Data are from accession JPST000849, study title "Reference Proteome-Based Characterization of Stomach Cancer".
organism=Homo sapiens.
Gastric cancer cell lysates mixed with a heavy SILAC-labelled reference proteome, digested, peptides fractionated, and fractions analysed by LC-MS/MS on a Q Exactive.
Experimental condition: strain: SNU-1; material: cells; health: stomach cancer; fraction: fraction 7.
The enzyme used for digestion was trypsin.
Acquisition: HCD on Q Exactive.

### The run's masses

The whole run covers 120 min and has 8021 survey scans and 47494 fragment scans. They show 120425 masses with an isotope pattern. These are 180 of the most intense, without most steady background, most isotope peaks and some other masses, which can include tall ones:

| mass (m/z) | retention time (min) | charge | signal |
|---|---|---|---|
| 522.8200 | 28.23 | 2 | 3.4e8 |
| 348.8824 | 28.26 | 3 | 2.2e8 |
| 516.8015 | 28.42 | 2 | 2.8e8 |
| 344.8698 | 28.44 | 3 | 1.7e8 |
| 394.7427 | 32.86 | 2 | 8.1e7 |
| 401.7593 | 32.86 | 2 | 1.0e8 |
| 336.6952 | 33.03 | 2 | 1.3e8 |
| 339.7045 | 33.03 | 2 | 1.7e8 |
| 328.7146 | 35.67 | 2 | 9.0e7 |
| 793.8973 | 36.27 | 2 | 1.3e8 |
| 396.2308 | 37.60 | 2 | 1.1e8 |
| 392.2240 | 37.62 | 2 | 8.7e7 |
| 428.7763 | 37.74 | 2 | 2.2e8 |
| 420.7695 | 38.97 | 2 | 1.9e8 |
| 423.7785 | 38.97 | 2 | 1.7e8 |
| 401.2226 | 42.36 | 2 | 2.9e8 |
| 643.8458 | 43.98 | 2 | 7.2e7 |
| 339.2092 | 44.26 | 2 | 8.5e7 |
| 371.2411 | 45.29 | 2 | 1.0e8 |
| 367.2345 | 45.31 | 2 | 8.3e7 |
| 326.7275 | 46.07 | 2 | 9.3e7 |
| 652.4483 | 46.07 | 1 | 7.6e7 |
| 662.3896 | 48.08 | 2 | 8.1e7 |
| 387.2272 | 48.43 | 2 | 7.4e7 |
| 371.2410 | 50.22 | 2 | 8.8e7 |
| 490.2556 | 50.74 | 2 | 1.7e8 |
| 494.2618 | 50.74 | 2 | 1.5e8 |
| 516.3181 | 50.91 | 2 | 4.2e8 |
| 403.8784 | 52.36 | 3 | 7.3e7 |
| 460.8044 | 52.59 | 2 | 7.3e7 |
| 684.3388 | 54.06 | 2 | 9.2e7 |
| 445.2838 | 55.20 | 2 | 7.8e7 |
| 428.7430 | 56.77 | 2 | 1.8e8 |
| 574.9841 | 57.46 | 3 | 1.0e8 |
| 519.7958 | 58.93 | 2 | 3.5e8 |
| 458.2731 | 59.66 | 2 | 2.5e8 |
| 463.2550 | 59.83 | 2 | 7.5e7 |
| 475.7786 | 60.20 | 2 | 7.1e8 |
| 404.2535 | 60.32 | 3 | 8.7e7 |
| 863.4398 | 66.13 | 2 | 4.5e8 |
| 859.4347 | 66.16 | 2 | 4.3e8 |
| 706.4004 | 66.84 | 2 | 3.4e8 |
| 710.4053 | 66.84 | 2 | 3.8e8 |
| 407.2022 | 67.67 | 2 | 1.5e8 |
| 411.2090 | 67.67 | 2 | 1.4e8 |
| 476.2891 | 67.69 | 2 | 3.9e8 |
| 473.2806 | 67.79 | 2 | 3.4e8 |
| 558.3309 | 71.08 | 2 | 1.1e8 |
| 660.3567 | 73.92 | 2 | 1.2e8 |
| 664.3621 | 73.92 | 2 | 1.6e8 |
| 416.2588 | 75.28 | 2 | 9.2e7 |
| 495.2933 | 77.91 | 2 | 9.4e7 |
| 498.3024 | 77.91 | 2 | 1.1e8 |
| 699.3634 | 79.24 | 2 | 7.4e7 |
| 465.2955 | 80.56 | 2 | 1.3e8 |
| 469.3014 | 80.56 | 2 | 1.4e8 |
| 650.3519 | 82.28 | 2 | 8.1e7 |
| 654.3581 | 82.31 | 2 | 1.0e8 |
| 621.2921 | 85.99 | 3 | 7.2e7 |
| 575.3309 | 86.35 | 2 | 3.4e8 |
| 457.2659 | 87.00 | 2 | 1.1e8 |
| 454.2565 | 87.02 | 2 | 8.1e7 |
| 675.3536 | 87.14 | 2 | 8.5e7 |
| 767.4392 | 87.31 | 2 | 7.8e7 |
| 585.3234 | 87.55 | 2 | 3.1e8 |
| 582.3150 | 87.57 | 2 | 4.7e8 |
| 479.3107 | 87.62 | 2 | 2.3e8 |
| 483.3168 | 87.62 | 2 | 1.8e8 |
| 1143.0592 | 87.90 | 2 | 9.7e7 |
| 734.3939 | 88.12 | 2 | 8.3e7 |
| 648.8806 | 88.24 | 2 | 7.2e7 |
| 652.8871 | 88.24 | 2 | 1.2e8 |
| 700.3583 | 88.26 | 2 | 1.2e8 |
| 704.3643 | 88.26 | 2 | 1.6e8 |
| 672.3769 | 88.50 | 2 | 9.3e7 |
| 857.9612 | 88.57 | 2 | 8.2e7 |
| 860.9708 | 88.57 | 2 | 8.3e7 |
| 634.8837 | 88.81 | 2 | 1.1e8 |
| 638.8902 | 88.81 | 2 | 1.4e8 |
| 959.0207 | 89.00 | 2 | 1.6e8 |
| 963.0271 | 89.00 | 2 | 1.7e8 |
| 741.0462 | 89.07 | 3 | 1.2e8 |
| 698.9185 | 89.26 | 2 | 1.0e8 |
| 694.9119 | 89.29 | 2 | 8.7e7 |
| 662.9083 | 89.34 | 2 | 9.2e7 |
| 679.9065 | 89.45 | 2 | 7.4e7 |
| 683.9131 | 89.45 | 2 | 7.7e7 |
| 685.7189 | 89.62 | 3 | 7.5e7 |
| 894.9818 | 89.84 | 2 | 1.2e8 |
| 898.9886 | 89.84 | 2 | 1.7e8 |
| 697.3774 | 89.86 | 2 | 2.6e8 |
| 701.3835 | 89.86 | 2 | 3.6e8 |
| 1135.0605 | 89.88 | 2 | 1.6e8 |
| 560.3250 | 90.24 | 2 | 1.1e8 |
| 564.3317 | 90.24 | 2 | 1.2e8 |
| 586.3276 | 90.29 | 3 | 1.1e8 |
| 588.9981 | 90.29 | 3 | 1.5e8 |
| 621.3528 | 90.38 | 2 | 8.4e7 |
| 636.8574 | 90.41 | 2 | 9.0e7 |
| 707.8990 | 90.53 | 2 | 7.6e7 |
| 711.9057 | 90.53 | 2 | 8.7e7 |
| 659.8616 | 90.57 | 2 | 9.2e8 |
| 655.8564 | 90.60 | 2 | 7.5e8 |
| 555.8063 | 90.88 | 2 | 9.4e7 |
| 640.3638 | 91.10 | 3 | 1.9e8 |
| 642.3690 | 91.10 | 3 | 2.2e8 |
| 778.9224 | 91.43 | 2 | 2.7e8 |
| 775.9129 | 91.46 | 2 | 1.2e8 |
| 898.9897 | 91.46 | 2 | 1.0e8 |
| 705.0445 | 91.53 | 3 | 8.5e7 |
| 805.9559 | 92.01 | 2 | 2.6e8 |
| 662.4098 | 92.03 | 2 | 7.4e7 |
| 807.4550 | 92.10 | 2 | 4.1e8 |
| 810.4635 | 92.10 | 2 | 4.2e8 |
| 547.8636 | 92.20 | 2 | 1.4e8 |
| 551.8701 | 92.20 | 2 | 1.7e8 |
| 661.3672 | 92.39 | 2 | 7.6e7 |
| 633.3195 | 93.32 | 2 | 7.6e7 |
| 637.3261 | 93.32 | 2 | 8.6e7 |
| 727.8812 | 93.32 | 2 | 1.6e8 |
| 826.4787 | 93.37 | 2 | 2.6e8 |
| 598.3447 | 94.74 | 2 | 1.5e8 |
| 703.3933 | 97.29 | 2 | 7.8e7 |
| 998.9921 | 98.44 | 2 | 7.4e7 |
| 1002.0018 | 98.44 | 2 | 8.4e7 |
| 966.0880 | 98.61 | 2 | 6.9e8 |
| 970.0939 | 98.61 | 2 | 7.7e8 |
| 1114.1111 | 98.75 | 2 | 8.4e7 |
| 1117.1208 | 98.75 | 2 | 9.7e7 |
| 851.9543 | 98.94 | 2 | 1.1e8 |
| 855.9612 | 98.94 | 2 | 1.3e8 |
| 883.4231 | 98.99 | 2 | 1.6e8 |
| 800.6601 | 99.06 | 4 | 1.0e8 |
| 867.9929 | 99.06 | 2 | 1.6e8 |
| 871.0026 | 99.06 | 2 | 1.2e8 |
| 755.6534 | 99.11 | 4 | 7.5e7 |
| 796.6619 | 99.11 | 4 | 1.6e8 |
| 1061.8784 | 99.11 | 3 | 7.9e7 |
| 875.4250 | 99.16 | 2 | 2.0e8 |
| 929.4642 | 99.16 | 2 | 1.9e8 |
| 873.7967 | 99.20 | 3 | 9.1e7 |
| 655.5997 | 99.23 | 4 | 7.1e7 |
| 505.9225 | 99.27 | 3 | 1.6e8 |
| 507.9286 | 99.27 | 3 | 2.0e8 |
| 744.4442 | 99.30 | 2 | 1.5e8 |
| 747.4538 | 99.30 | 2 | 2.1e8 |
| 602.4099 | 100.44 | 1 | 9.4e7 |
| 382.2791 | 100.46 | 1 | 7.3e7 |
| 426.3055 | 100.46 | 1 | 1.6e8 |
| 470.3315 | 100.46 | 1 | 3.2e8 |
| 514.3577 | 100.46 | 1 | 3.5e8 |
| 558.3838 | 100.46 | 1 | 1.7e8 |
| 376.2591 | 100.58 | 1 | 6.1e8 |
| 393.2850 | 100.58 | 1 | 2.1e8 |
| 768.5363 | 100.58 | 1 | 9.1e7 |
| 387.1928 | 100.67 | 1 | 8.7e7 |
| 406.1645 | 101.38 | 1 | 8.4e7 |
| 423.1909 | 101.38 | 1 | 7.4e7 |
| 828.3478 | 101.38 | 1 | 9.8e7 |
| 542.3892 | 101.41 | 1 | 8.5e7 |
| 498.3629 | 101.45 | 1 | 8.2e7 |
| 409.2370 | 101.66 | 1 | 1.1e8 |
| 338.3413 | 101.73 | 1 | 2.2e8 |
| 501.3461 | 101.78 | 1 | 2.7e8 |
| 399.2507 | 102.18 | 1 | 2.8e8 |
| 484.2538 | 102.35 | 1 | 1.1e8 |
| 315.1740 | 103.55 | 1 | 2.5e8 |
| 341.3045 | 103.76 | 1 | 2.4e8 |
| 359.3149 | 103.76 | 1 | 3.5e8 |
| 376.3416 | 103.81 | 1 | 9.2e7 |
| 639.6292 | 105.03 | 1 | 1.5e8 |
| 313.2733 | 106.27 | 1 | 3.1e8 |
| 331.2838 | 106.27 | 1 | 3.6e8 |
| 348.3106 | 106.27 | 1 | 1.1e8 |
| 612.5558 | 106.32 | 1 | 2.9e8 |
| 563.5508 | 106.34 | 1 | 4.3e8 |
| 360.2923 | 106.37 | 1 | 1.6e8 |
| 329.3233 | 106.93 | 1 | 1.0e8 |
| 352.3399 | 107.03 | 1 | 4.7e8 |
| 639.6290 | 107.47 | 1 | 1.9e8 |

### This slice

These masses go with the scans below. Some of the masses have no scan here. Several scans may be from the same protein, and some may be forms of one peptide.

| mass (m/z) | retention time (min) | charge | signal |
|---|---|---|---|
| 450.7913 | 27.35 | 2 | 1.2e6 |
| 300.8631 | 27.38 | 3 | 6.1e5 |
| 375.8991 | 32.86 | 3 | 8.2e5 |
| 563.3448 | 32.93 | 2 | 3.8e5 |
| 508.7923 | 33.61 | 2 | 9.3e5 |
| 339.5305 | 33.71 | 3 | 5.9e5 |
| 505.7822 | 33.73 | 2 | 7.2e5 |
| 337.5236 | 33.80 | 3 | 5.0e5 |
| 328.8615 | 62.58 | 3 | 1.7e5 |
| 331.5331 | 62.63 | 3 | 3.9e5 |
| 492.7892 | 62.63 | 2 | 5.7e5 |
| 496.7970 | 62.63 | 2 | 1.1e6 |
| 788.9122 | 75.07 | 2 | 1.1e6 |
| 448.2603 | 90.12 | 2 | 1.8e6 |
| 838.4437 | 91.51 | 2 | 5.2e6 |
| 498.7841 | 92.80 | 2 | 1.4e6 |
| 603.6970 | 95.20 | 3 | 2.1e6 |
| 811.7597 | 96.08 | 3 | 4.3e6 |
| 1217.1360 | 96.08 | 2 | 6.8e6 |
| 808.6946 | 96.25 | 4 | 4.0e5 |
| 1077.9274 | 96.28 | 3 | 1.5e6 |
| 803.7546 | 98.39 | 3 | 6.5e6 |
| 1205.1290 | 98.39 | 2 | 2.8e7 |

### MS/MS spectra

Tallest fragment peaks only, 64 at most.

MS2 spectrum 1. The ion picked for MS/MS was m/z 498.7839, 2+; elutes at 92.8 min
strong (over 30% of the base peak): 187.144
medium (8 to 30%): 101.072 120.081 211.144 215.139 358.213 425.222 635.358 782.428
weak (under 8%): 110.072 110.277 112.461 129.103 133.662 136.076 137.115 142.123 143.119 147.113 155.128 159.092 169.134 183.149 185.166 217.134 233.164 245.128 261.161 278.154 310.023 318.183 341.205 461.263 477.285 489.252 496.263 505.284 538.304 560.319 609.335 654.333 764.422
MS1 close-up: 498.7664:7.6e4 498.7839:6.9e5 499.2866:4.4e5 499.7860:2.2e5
Proposed peptide: TIFPLFMK
ID confidence: 0.99
Alternatives: none close
Identified fragments: y1 (147.113), y2 (278.154), y3 (425.222), y4 (538.304), y5 (635.358), y5++ (318.183), y6 (782.428), b2 (215.139), y1-H2O (129.103), a2 (187.144), internal-PL-CO (183.149), internal-PL (211.144), internal-FP-CO (217.134), internal-IF-CO (233.164), internal-FP (245.128), internal-IF (261.161), internal-IFP (358.213), internal-PLFM (489.252), internal-FPLF (505.284), imm. F (120.081)

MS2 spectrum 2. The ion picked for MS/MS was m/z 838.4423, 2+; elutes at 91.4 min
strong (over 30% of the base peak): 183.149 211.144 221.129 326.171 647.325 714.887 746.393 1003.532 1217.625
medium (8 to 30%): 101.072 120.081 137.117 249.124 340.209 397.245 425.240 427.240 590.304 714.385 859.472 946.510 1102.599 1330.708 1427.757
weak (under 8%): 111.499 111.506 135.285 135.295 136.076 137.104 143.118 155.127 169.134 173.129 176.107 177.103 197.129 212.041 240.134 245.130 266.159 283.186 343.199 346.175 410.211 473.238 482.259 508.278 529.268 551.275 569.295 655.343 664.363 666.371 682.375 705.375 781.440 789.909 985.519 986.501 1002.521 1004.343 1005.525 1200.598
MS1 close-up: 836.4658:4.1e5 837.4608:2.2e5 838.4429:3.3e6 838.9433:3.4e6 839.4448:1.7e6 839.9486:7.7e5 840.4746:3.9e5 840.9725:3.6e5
Proposed peptide: TFPLDVGSIVGYSGQK(+8)
ID confidence: 0.99
Alternatives: none close
Identified fragments: y1 (155.127), y2 (283.186), y3 (340.209), y4 (427.240), y5 (590.304), y6 (647.325), y7 (746.393), y8 (859.472), y9 (946.510), y10 (1003.532), y11 (1102.599), y12 (1217.625), y13 (1330.708), y14 (1427.757), y14++ (714.385), b2 (249.124), b3 (346.175), y1-H2O (137.117), y2-NH3 (266.159), y4-NH3 (410.211), y10-H2O (985.519), y10-NH3 (986.501), y12-NH3 (1200.598), y14-H2O++ (705.375), b6-H2O (655.343), a2 (221.129), internal-PL-CO (183.149), internal-PL (211.144), internal-FP (245.130), internal-PLD (326.171), internal-PLDV (425.240), internal-FPLD (473.238), internal-PLDVG (482.259), internal-PLDVGS (569.295), imm. Q (101.072), imm. F (120.081), imm. Y (136.076), y14++ iso1 (714.887)

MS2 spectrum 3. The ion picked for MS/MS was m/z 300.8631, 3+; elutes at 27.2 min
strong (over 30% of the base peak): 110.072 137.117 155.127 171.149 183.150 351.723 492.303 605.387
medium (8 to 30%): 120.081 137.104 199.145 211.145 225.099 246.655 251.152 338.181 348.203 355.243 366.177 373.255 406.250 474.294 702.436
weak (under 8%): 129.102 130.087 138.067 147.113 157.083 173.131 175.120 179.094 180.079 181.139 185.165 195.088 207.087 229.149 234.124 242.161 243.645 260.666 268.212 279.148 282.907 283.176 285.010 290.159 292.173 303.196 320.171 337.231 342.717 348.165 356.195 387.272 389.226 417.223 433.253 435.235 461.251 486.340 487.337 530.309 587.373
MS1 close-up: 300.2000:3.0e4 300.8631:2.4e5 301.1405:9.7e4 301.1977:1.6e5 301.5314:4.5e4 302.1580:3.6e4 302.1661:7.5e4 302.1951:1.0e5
Proposed peptide: VVPLHSLK(+8)
ID confidence: 0.99
Alternatives: none close
Identified fragments: y1 (155.127), y2 (268.212), y3 (355.243), y4 (492.303), y4++ (246.655), y5 (605.387), y5++ (303.196), y6 (702.436), y6++ (351.723), b2 (199.145), y1-H2O (137.117), y3-H2O (337.231), y4-H2O (474.294), y5-H2O (587.373), y6-H2O++ (342.717), a2 (171.149), internal-PL-CO (183.150), internal-HS-H2O (207.087), internal-PL (211.145), internal-HS (225.099), internal-LH (251.152), internal-LHS-H2O (320.171), internal-LHS (338.181), internal-PLH (348.203), internal-PLHS (435.235), imm. H (110.072)

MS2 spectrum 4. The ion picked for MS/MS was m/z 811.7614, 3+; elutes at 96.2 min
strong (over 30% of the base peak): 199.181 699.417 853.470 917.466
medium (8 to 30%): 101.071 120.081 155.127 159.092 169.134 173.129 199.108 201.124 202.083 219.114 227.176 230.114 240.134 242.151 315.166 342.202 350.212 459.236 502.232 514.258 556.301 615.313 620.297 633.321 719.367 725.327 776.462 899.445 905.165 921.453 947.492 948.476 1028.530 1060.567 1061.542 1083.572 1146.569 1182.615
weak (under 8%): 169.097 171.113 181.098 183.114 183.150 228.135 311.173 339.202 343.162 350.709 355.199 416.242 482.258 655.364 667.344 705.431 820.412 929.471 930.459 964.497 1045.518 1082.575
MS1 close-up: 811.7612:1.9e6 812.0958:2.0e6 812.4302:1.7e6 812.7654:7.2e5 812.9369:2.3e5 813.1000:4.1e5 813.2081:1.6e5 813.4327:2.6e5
Proposed peptide: LLDFGSLSNLQVTQPTVGM(ox)NFK(+8)
ID confidence: 0.99
Alternatives: none close
Identified fragments: y1 (155.127), y3 (416.242), y5 (620.297), y6 (719.367), y7 (820.412), y8 (917.466), y8++ (459.236), y9 (1045.518), y10 (1146.569), b2 (227.176), b3 (342.202), b6 (633.321), b9 (947.492), b10 (1060.567), y5-CH4SO (556.301), y6-CH4SO (655.364), y8-CH4SO (853.470), y8-H2O (899.445), y9-H2O++ (514.258), y10-CH4SO (1082.575), y18-NH3++ (964.497), b6-H2O (615.313), b9-H2O (929.471), b9-NH3 (930.459), a2 (199.181), internal-PT-CO (171.113), internal-SL-CO (173.129), internal-PT-H2O (181.098), internal-SL-H2O (183.114), internal-PT (199.108), internal-SL (201.124), internal-SN (202.083), internal-NL (228.135), internal-TQ (230.114), internal-LQ (242.151), internal-LSN (315.166), internal-PTVG (355.199), internal-PTVGM(ox) (502.232), imm. Q (101.071), imm. F (120.081)

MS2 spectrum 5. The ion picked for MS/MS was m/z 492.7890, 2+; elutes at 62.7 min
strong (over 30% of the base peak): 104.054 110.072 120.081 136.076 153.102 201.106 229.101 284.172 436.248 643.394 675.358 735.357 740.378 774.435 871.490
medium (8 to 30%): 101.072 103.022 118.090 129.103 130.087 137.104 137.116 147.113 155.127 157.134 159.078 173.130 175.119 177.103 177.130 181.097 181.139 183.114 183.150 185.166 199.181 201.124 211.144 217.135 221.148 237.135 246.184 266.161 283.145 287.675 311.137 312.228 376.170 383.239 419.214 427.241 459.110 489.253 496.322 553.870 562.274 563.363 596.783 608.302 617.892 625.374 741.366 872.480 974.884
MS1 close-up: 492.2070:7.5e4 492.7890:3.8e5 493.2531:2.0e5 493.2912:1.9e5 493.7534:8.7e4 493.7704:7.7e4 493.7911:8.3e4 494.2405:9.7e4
Proposed peptide: IPMFIVHK
ID confidence: 0.99
Alternatives: none close
Identified fragments: y1 (147.113), y2 (284.172), y3 (383.239), y4 (496.322), y5 (643.394), y6 (774.435), y7 (871.490), y7++ (436.248), b2 (211.144), b4 (489.253), y1-H2O (129.103), y1-NH3 (130.087), y2-H2O (266.161), a2 (183.150), internal-PMF (376.170), imm. M (104.054), imm. H (110.072), imm. F (120.081)

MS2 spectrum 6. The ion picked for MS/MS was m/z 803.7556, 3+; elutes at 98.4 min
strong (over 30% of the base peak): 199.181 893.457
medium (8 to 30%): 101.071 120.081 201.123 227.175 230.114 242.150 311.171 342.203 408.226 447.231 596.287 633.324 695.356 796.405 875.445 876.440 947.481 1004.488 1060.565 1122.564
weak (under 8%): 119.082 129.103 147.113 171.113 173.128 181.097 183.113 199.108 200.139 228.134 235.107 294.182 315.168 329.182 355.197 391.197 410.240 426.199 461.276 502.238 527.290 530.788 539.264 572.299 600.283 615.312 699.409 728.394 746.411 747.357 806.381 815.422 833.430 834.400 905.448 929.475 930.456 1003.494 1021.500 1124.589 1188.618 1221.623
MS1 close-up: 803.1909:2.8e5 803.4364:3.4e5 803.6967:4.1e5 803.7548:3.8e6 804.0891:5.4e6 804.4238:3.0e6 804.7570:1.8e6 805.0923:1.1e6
Relative to scan 4, this peptide measures about 24.02 Da lighter. Recurring here: scan 4's b2, b3, b6, b9 and b10. Moved by the same mass, divided by the ion's charge: that scan's y5 to 596.287, y6 to 695.356, y7 to 796.405, y8 to 893.457, y8++ to 447.231.
Proposed peptide: LLDFGSLSNLQVTQPTVGMNFK
ID confidence: 0.99
Alternatives: none close
Identified fragments: y1 (147.113), y2 (294.182), y3 (408.226), y4 (539.264), y5 (596.287), y6 (695.356), y7 (796.405), y8 (893.457), y8++ (447.231), y10 (1122.564), y11 (1221.623), b2 (227.175), b3 (342.203), b6 (633.324), b7 (746.411), b8 (833.430), b9 (947.481), b10 (1060.565), b11 (1188.618), y1-H2O (129.103), y3-NH3 (391.197), y8-H2O (875.445), y8-NH3 (876.440), y9-H2O (1003.494), y9-NH3 (1004.488), b6-H2O (615.312), b7-H2O (728.394), b8-H2O (815.422), b9-H2O (929.475), b9-NH3 (930.456), a2 (199.181), internal-PT-CO (171.113), internal-SL-CO (173.128), internal-PT-H2O (181.097), internal-SL-H2O (183.113), internal-PT (199.108), internal-NL-CO (200.139), internal-SL (201.123), internal-NL (228.134), internal-TQ (230.114), internal-LQ (242.150), internal-QVT-H2O (311.171), internal-LSN (315.168), internal-QVT (329.182), internal-PTVG (355.197), internal-PTVGMN (600.283), imm. Q (101.071), imm. F (120.081)

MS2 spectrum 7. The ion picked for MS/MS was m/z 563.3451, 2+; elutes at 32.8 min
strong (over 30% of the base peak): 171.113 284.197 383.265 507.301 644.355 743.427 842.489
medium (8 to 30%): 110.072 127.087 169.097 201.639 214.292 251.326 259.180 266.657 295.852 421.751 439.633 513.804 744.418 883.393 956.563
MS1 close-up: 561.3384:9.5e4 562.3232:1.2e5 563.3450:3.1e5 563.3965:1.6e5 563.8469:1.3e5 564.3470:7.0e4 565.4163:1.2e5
Proposed peptide: VALVVHPGTAR(+6)
ID confidence: 0.99
Alternatives: none close
Identified fragments: y5 (507.301), y6 (644.355), y7 (743.427), y8 (842.489), y8++ (421.751), y10++ (513.804), b2 (171.113), b3 (284.197), b4 (383.265), imm. H (110.072)

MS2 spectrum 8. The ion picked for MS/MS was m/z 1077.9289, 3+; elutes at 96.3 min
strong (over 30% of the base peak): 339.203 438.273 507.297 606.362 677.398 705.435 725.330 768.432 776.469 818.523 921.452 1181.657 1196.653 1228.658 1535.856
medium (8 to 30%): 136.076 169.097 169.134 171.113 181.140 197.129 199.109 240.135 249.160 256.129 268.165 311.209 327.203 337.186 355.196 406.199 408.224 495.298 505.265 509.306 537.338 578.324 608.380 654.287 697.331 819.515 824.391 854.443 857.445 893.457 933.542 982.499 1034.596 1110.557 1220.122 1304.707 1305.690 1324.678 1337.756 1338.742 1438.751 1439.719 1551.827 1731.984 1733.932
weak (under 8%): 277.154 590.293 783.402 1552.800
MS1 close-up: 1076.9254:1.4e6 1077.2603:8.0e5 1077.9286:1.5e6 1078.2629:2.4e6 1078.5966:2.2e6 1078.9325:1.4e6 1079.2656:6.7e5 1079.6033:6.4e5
Proposed peptide: VAPAPAAVVPPTGPGM(ox)APVPTGVFTDIPISNIR(+6)
ID confidence: 0.98
Alternatives: none close
Identified fragments: y1 (181.140), y4 (495.298), y5 (608.380), y6 (705.435), y7 (818.523), y8 (933.542), y9 (1034.596), y10 (1181.657), y12 (1337.756), y14 (1535.856), y14++ (768.432), y16 (1731.984), y24++ (1228.658), b2 (171.113), b3 (268.165), b4 (339.203), b6 (507.297), b7 (578.324), b8 (677.398), b9 (776.469), y24-CH4SO++ (1196.653), a4 (311.209), internal-AP (169.097), internal-VP-CO (169.134), internal-VP (197.129), internal-PT (199.109), internal-APA (240.135), internal-PTG (256.129), internal-APAP (337.186), internal-VPTG (355.196), internal-PAPAA (408.224), internal-PAAVV (438.273)

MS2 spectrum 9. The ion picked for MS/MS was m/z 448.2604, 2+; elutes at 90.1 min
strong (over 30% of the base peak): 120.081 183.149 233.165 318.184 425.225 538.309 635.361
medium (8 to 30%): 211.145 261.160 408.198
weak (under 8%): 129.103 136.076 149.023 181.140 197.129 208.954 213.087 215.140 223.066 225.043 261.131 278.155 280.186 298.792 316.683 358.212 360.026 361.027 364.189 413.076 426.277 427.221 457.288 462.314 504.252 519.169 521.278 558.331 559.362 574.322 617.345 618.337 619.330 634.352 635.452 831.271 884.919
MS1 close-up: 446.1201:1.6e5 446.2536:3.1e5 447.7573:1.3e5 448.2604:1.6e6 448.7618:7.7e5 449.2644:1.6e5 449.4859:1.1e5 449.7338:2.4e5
Against scan 1, this peptide measures about 101.05 Da lighter. Recurring here: scan 1's y2, y3, y4, y5 and y5++.
Proposed peptide: IFPLFMK
ID confidence: 0.95
Alternatives: none close
Identified fragments: y2 (278.155), y3 (425.225), y4 (538.309), y5 (635.361), y5++ (318.184), b2 (261.160), b3 (358.212), y1-H2O (129.103), y2-NH3 (261.131), y3-NH3 (408.198), y4-NH3 (521.278), y5-NH3 (618.337), a2 (233.165), internal-PL-CO (183.149), internal-PL (211.145), imm. F (120.081)

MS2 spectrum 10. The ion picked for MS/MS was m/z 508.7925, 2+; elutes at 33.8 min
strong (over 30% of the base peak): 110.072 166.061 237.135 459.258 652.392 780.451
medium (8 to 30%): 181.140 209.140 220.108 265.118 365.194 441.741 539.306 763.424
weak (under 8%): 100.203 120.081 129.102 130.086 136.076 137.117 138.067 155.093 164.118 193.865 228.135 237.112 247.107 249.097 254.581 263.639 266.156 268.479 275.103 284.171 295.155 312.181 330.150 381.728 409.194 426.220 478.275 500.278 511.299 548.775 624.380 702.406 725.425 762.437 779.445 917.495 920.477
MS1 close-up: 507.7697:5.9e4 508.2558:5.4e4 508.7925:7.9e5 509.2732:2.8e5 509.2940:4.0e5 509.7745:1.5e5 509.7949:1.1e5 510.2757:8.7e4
Proposed peptide: VHQILNMR(+6)
ID confidence: 0.99
Alternatives: none close
Identified fragments: y1 (181.140), y2 (312.181), y3 (426.220), y4 (539.306), y5 (652.392), y6 (780.451), y7++ (459.258), b2 (237.135), b3 (365.194), b4 (478.275), y2-NH3 (295.155), y3-NH3 (409.194), y6-NH3 (763.424), a2 (209.140), parent-NH3++ (500.278), internal-LN (228.135), imm. H (110.072)

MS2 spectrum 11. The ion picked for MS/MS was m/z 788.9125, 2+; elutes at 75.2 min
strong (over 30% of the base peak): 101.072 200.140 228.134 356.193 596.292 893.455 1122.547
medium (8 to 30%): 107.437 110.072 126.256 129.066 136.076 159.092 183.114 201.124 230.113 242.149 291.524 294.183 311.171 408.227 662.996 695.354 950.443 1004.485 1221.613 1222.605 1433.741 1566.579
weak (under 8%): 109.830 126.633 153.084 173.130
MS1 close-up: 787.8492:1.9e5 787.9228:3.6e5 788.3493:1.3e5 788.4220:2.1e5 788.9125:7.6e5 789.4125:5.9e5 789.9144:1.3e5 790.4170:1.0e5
Against scan 6, this peptide measures about 832.43 Da lighter. Recurring here: that scan's y2, y3, y5, y6, y8, y10 and y11. Shifted by that mass: scan 6's b10 to 228.134 (b2 here), b11 to 356.193 (b3 here).
Proposed peptide: NLQVTQPTVGMNFK
ID confidence: 0.99
Alternatives: none close
Identified fragments: y2 (294.183), y3 (408.227), y5 (596.292), y6 (695.354), y8 (893.455), y10 (1122.547), y11 (1221.613), b2 (228.134), b3 (356.193), y9-NH3 (1004.485), a2 (200.140), internal-VT-CO (173.130), internal-VT-H2O (183.114), internal-VT (201.124), internal-TQ (230.113), internal-LQ (242.149), imm. Q (101.072)

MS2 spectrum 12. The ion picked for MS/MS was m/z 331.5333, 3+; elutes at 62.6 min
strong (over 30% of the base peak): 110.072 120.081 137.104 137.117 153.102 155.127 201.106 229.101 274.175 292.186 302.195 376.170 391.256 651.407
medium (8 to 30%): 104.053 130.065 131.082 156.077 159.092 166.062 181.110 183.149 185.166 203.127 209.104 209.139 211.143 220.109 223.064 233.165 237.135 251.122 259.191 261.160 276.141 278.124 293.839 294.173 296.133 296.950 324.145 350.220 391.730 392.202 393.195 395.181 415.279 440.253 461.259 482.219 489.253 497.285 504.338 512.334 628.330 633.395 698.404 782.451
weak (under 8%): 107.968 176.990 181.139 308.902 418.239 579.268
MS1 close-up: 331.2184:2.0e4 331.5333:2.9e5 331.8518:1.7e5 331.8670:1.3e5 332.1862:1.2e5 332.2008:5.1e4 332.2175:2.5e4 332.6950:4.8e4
Against scan 5, this peptide measures about 8.01 Da heavier. Recurring here: scan 5's b2 and b4. Shifted by that mass: that scan's y1 to 155.127, y2 to 292.186, y3 to 391.256, y4 to 504.338, y5 to 651.407.
Proposed peptide: IPMFIVHK(+8)
ID confidence: 0.99
Alternatives: none close
Identified fragments: y1 (155.127), y2 (292.186), y3 (391.256), y4 (504.338), y5 (651.407), y6 (782.451), y6++ (391.730), y7++ (440.253), y7+++ (293.839), b2 (211.143), b4 (489.253), y1-H2O (137.117), y2-H2O (274.175), a2 (183.149), a4 (461.259), internal-IVH (350.220), internal-PMF (376.170), internal-MFI (392.202), internal-FIVH (497.285), imm. M (104.053), imm. H (110.072), imm. F (120.081), y7+++ iso1 (294.173)

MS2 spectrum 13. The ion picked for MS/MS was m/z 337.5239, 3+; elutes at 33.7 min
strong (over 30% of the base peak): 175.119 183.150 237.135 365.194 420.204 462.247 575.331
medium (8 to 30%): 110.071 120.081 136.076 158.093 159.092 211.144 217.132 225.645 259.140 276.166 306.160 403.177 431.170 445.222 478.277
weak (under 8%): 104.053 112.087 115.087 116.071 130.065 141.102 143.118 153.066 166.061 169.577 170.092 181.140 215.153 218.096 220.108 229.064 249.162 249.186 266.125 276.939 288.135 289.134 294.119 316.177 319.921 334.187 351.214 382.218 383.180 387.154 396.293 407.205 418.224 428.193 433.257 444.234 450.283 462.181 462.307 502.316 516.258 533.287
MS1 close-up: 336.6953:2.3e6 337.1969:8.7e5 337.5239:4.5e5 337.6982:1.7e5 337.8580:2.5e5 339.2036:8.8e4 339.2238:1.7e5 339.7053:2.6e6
Relative to scan 10, the neutral mass is about 6.02 Da lighter. The peaks in common include scan 10's b2, b3 and b4. Shifted by that mass: scan 10's y1 to 175.119, y2 to 306.160, y3 to 420.204, y4 to 533.287.
Proposed peptide: VHQILNMR
ID confidence: 0.99
Alternatives: none close
Identified fragments: y1 (175.119), y2 (306.160), y3 (420.204), y4 (533.287), b2 (237.135), b3 (365.194), b4 (478.277), y1-NH3 (158.093), y2-NH3 (289.134), y3-NH3 (403.177), y4-NH3 (516.258), a4 (450.283), imm. M (104.053), imm. H (110.071), imm. R-NH3 (112.087)

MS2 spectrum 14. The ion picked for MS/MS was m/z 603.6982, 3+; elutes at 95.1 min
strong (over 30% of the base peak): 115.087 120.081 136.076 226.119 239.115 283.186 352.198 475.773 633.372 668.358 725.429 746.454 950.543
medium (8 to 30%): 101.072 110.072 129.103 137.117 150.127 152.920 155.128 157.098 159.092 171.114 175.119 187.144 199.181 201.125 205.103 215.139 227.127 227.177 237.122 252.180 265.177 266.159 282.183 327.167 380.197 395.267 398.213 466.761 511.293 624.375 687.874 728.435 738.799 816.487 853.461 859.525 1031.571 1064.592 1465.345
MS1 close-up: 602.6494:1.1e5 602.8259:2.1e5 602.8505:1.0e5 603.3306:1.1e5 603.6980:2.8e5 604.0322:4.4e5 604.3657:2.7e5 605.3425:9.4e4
Proposed peptide: THLPLALLPQTLLDQK(+8)
ID confidence: 0.99
Alternatives: none close
Identified fragments: y1 (155.128), y2 (283.186), y3 (398.213), y4 (511.293), y5 (624.375), y6 (725.429), y8 (950.543), y8++ (475.773), b2 (239.115), b3 (352.198), b6 (633.372), b7 (746.454), y1-H2O (137.117), y2-H2O (265.177), y2-NH3 (266.159), y3-H2O (380.197), y8-H2O++ (466.761), b7-H2O (728.435), internal-TL-CO (187.144), internal-LL-CO (199.181), internal-TL (215.139), internal-PQ (226.119), internal-LL (227.177), internal-PLA (282.183), internal-PQT (327.167), internal-LPLA (395.267), internal-PQTLLD (668.358), imm. Q (101.072), imm. H (110.072)

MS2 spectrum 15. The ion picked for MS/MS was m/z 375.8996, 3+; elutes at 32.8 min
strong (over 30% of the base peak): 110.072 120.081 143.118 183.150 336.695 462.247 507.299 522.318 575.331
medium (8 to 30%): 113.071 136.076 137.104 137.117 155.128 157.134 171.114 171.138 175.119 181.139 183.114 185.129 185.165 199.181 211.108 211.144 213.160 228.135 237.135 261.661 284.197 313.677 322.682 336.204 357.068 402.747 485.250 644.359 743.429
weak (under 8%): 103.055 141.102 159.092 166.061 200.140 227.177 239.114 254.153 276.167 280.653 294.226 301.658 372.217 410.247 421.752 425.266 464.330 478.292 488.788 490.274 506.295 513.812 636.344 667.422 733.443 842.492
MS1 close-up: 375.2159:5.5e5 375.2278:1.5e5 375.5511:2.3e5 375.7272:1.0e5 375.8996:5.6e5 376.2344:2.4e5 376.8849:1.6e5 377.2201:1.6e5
The same neutral mass as scan 7, in a different charge state and at about the same time. Shared peaks include that scan's b2, b3, y5, y6, y7, y8, y8++ and y10++.
Proposed peptide: VALVVHPGTAR(+6)
ID confidence: 0.99
Alternatives: none close
Identified fragments: y1 (181.139), y4 (410.247), y5 (507.299), y5++ (254.153), y6 (644.359), y6++ (322.682), y7 (743.429), y7++ (372.217), y8 (842.492), y8++ (421.752), y9++ (478.292), y10++ (513.812), b2 (171.114), b3 (284.197), y5-NH3 (490.274), y6-H2O++ (313.677), b5-H2O (464.330), a2 (143.118), internal-VVH (336.204), imm. H (110.072)

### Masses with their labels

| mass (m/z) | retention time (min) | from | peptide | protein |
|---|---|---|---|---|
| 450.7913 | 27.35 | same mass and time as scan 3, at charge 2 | VVPLHSLK(+8) | PREP |
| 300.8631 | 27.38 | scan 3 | VVPLHSLK(+8) | PREP |
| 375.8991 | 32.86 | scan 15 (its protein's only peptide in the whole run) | VALVVHPGTAR(+6) | STX4 (rests on one peptide) |
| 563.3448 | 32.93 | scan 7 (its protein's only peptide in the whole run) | VALVVHPGTAR(+6) | STX4 (rests on one peptide) |
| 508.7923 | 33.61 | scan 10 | VHQILNMR(+6) | CTNNBL1 |
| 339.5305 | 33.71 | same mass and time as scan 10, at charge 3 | VHQILNMR(+6) | CTNNBL1 |
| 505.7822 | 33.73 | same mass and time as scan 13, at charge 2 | VHQILNMR | CTNNBL1 |
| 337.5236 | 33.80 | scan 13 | VHQILNMR | CTNNBL1 |
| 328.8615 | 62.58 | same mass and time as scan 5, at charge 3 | IPMFIVHK | PREP |
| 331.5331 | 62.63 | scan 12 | IPMFIVHK(+8) | PREP |
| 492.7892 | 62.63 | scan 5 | IPMFIVHK | PREP |
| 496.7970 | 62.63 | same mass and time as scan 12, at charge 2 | IPMFIVHK(+8) | PREP |
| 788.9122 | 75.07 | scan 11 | NLQVTQPTVGMNFK | RPS17 |
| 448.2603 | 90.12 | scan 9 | IFPLFMK | CTNNBL1 |
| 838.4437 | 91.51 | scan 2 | TFPLDVGSIVGYSGQK(+8) | PREP |
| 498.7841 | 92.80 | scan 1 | TIFPLFMK | CTNNBL1 |
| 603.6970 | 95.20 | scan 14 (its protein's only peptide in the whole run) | THLPLALLPQTLLDQK(+8) | SULT1A1 (or a close relative) (rests on one peptide) |
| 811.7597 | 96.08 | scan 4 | LLDFGSLSNLQVTQPTVGM(ox)NFK(+8) | RPS17 |
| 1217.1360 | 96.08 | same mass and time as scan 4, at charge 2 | LLDFGSLSNLQVTQPTVGM(ox)NFK(+8) | RPS17 |
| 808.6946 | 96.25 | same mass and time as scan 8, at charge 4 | VAPAPAAVVPPTGPGM(ox)APVPTGVFTDIPISNIR(+6) | DLAT |
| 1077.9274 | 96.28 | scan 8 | VAPAPAAVVPPTGPGM(ox)APVPTGVFTDIPISNIR(+6) | DLAT |
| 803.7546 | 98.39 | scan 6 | LLDFGSLSNLQVTQPTVGMNFK | RPS17 |
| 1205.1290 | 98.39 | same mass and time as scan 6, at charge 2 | LLDFGSLSNLQVTQPTVGMNFK | RPS17 |

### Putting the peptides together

- Scans 1, 9, 10 and 13: 3 peptides of Beta-catenin-like protein 1 (CTNNBL1, Q8WYA6). These scans cover residues 381-388 and 515-522 of its 563 residues.
- Scans 2, 3, 5 and 12: 3 peptides of Prolyl endopeptidase (PREP, P48147). These scans cover residues 374-389, 450-457 and 644-651 of its 710 residues.
- Scans 4, 6 and 11: 2 peptides of Small ribosomal subunit protein eS17 (RPS17, P08708). These scans cover residues 108-129 of its 135 residues.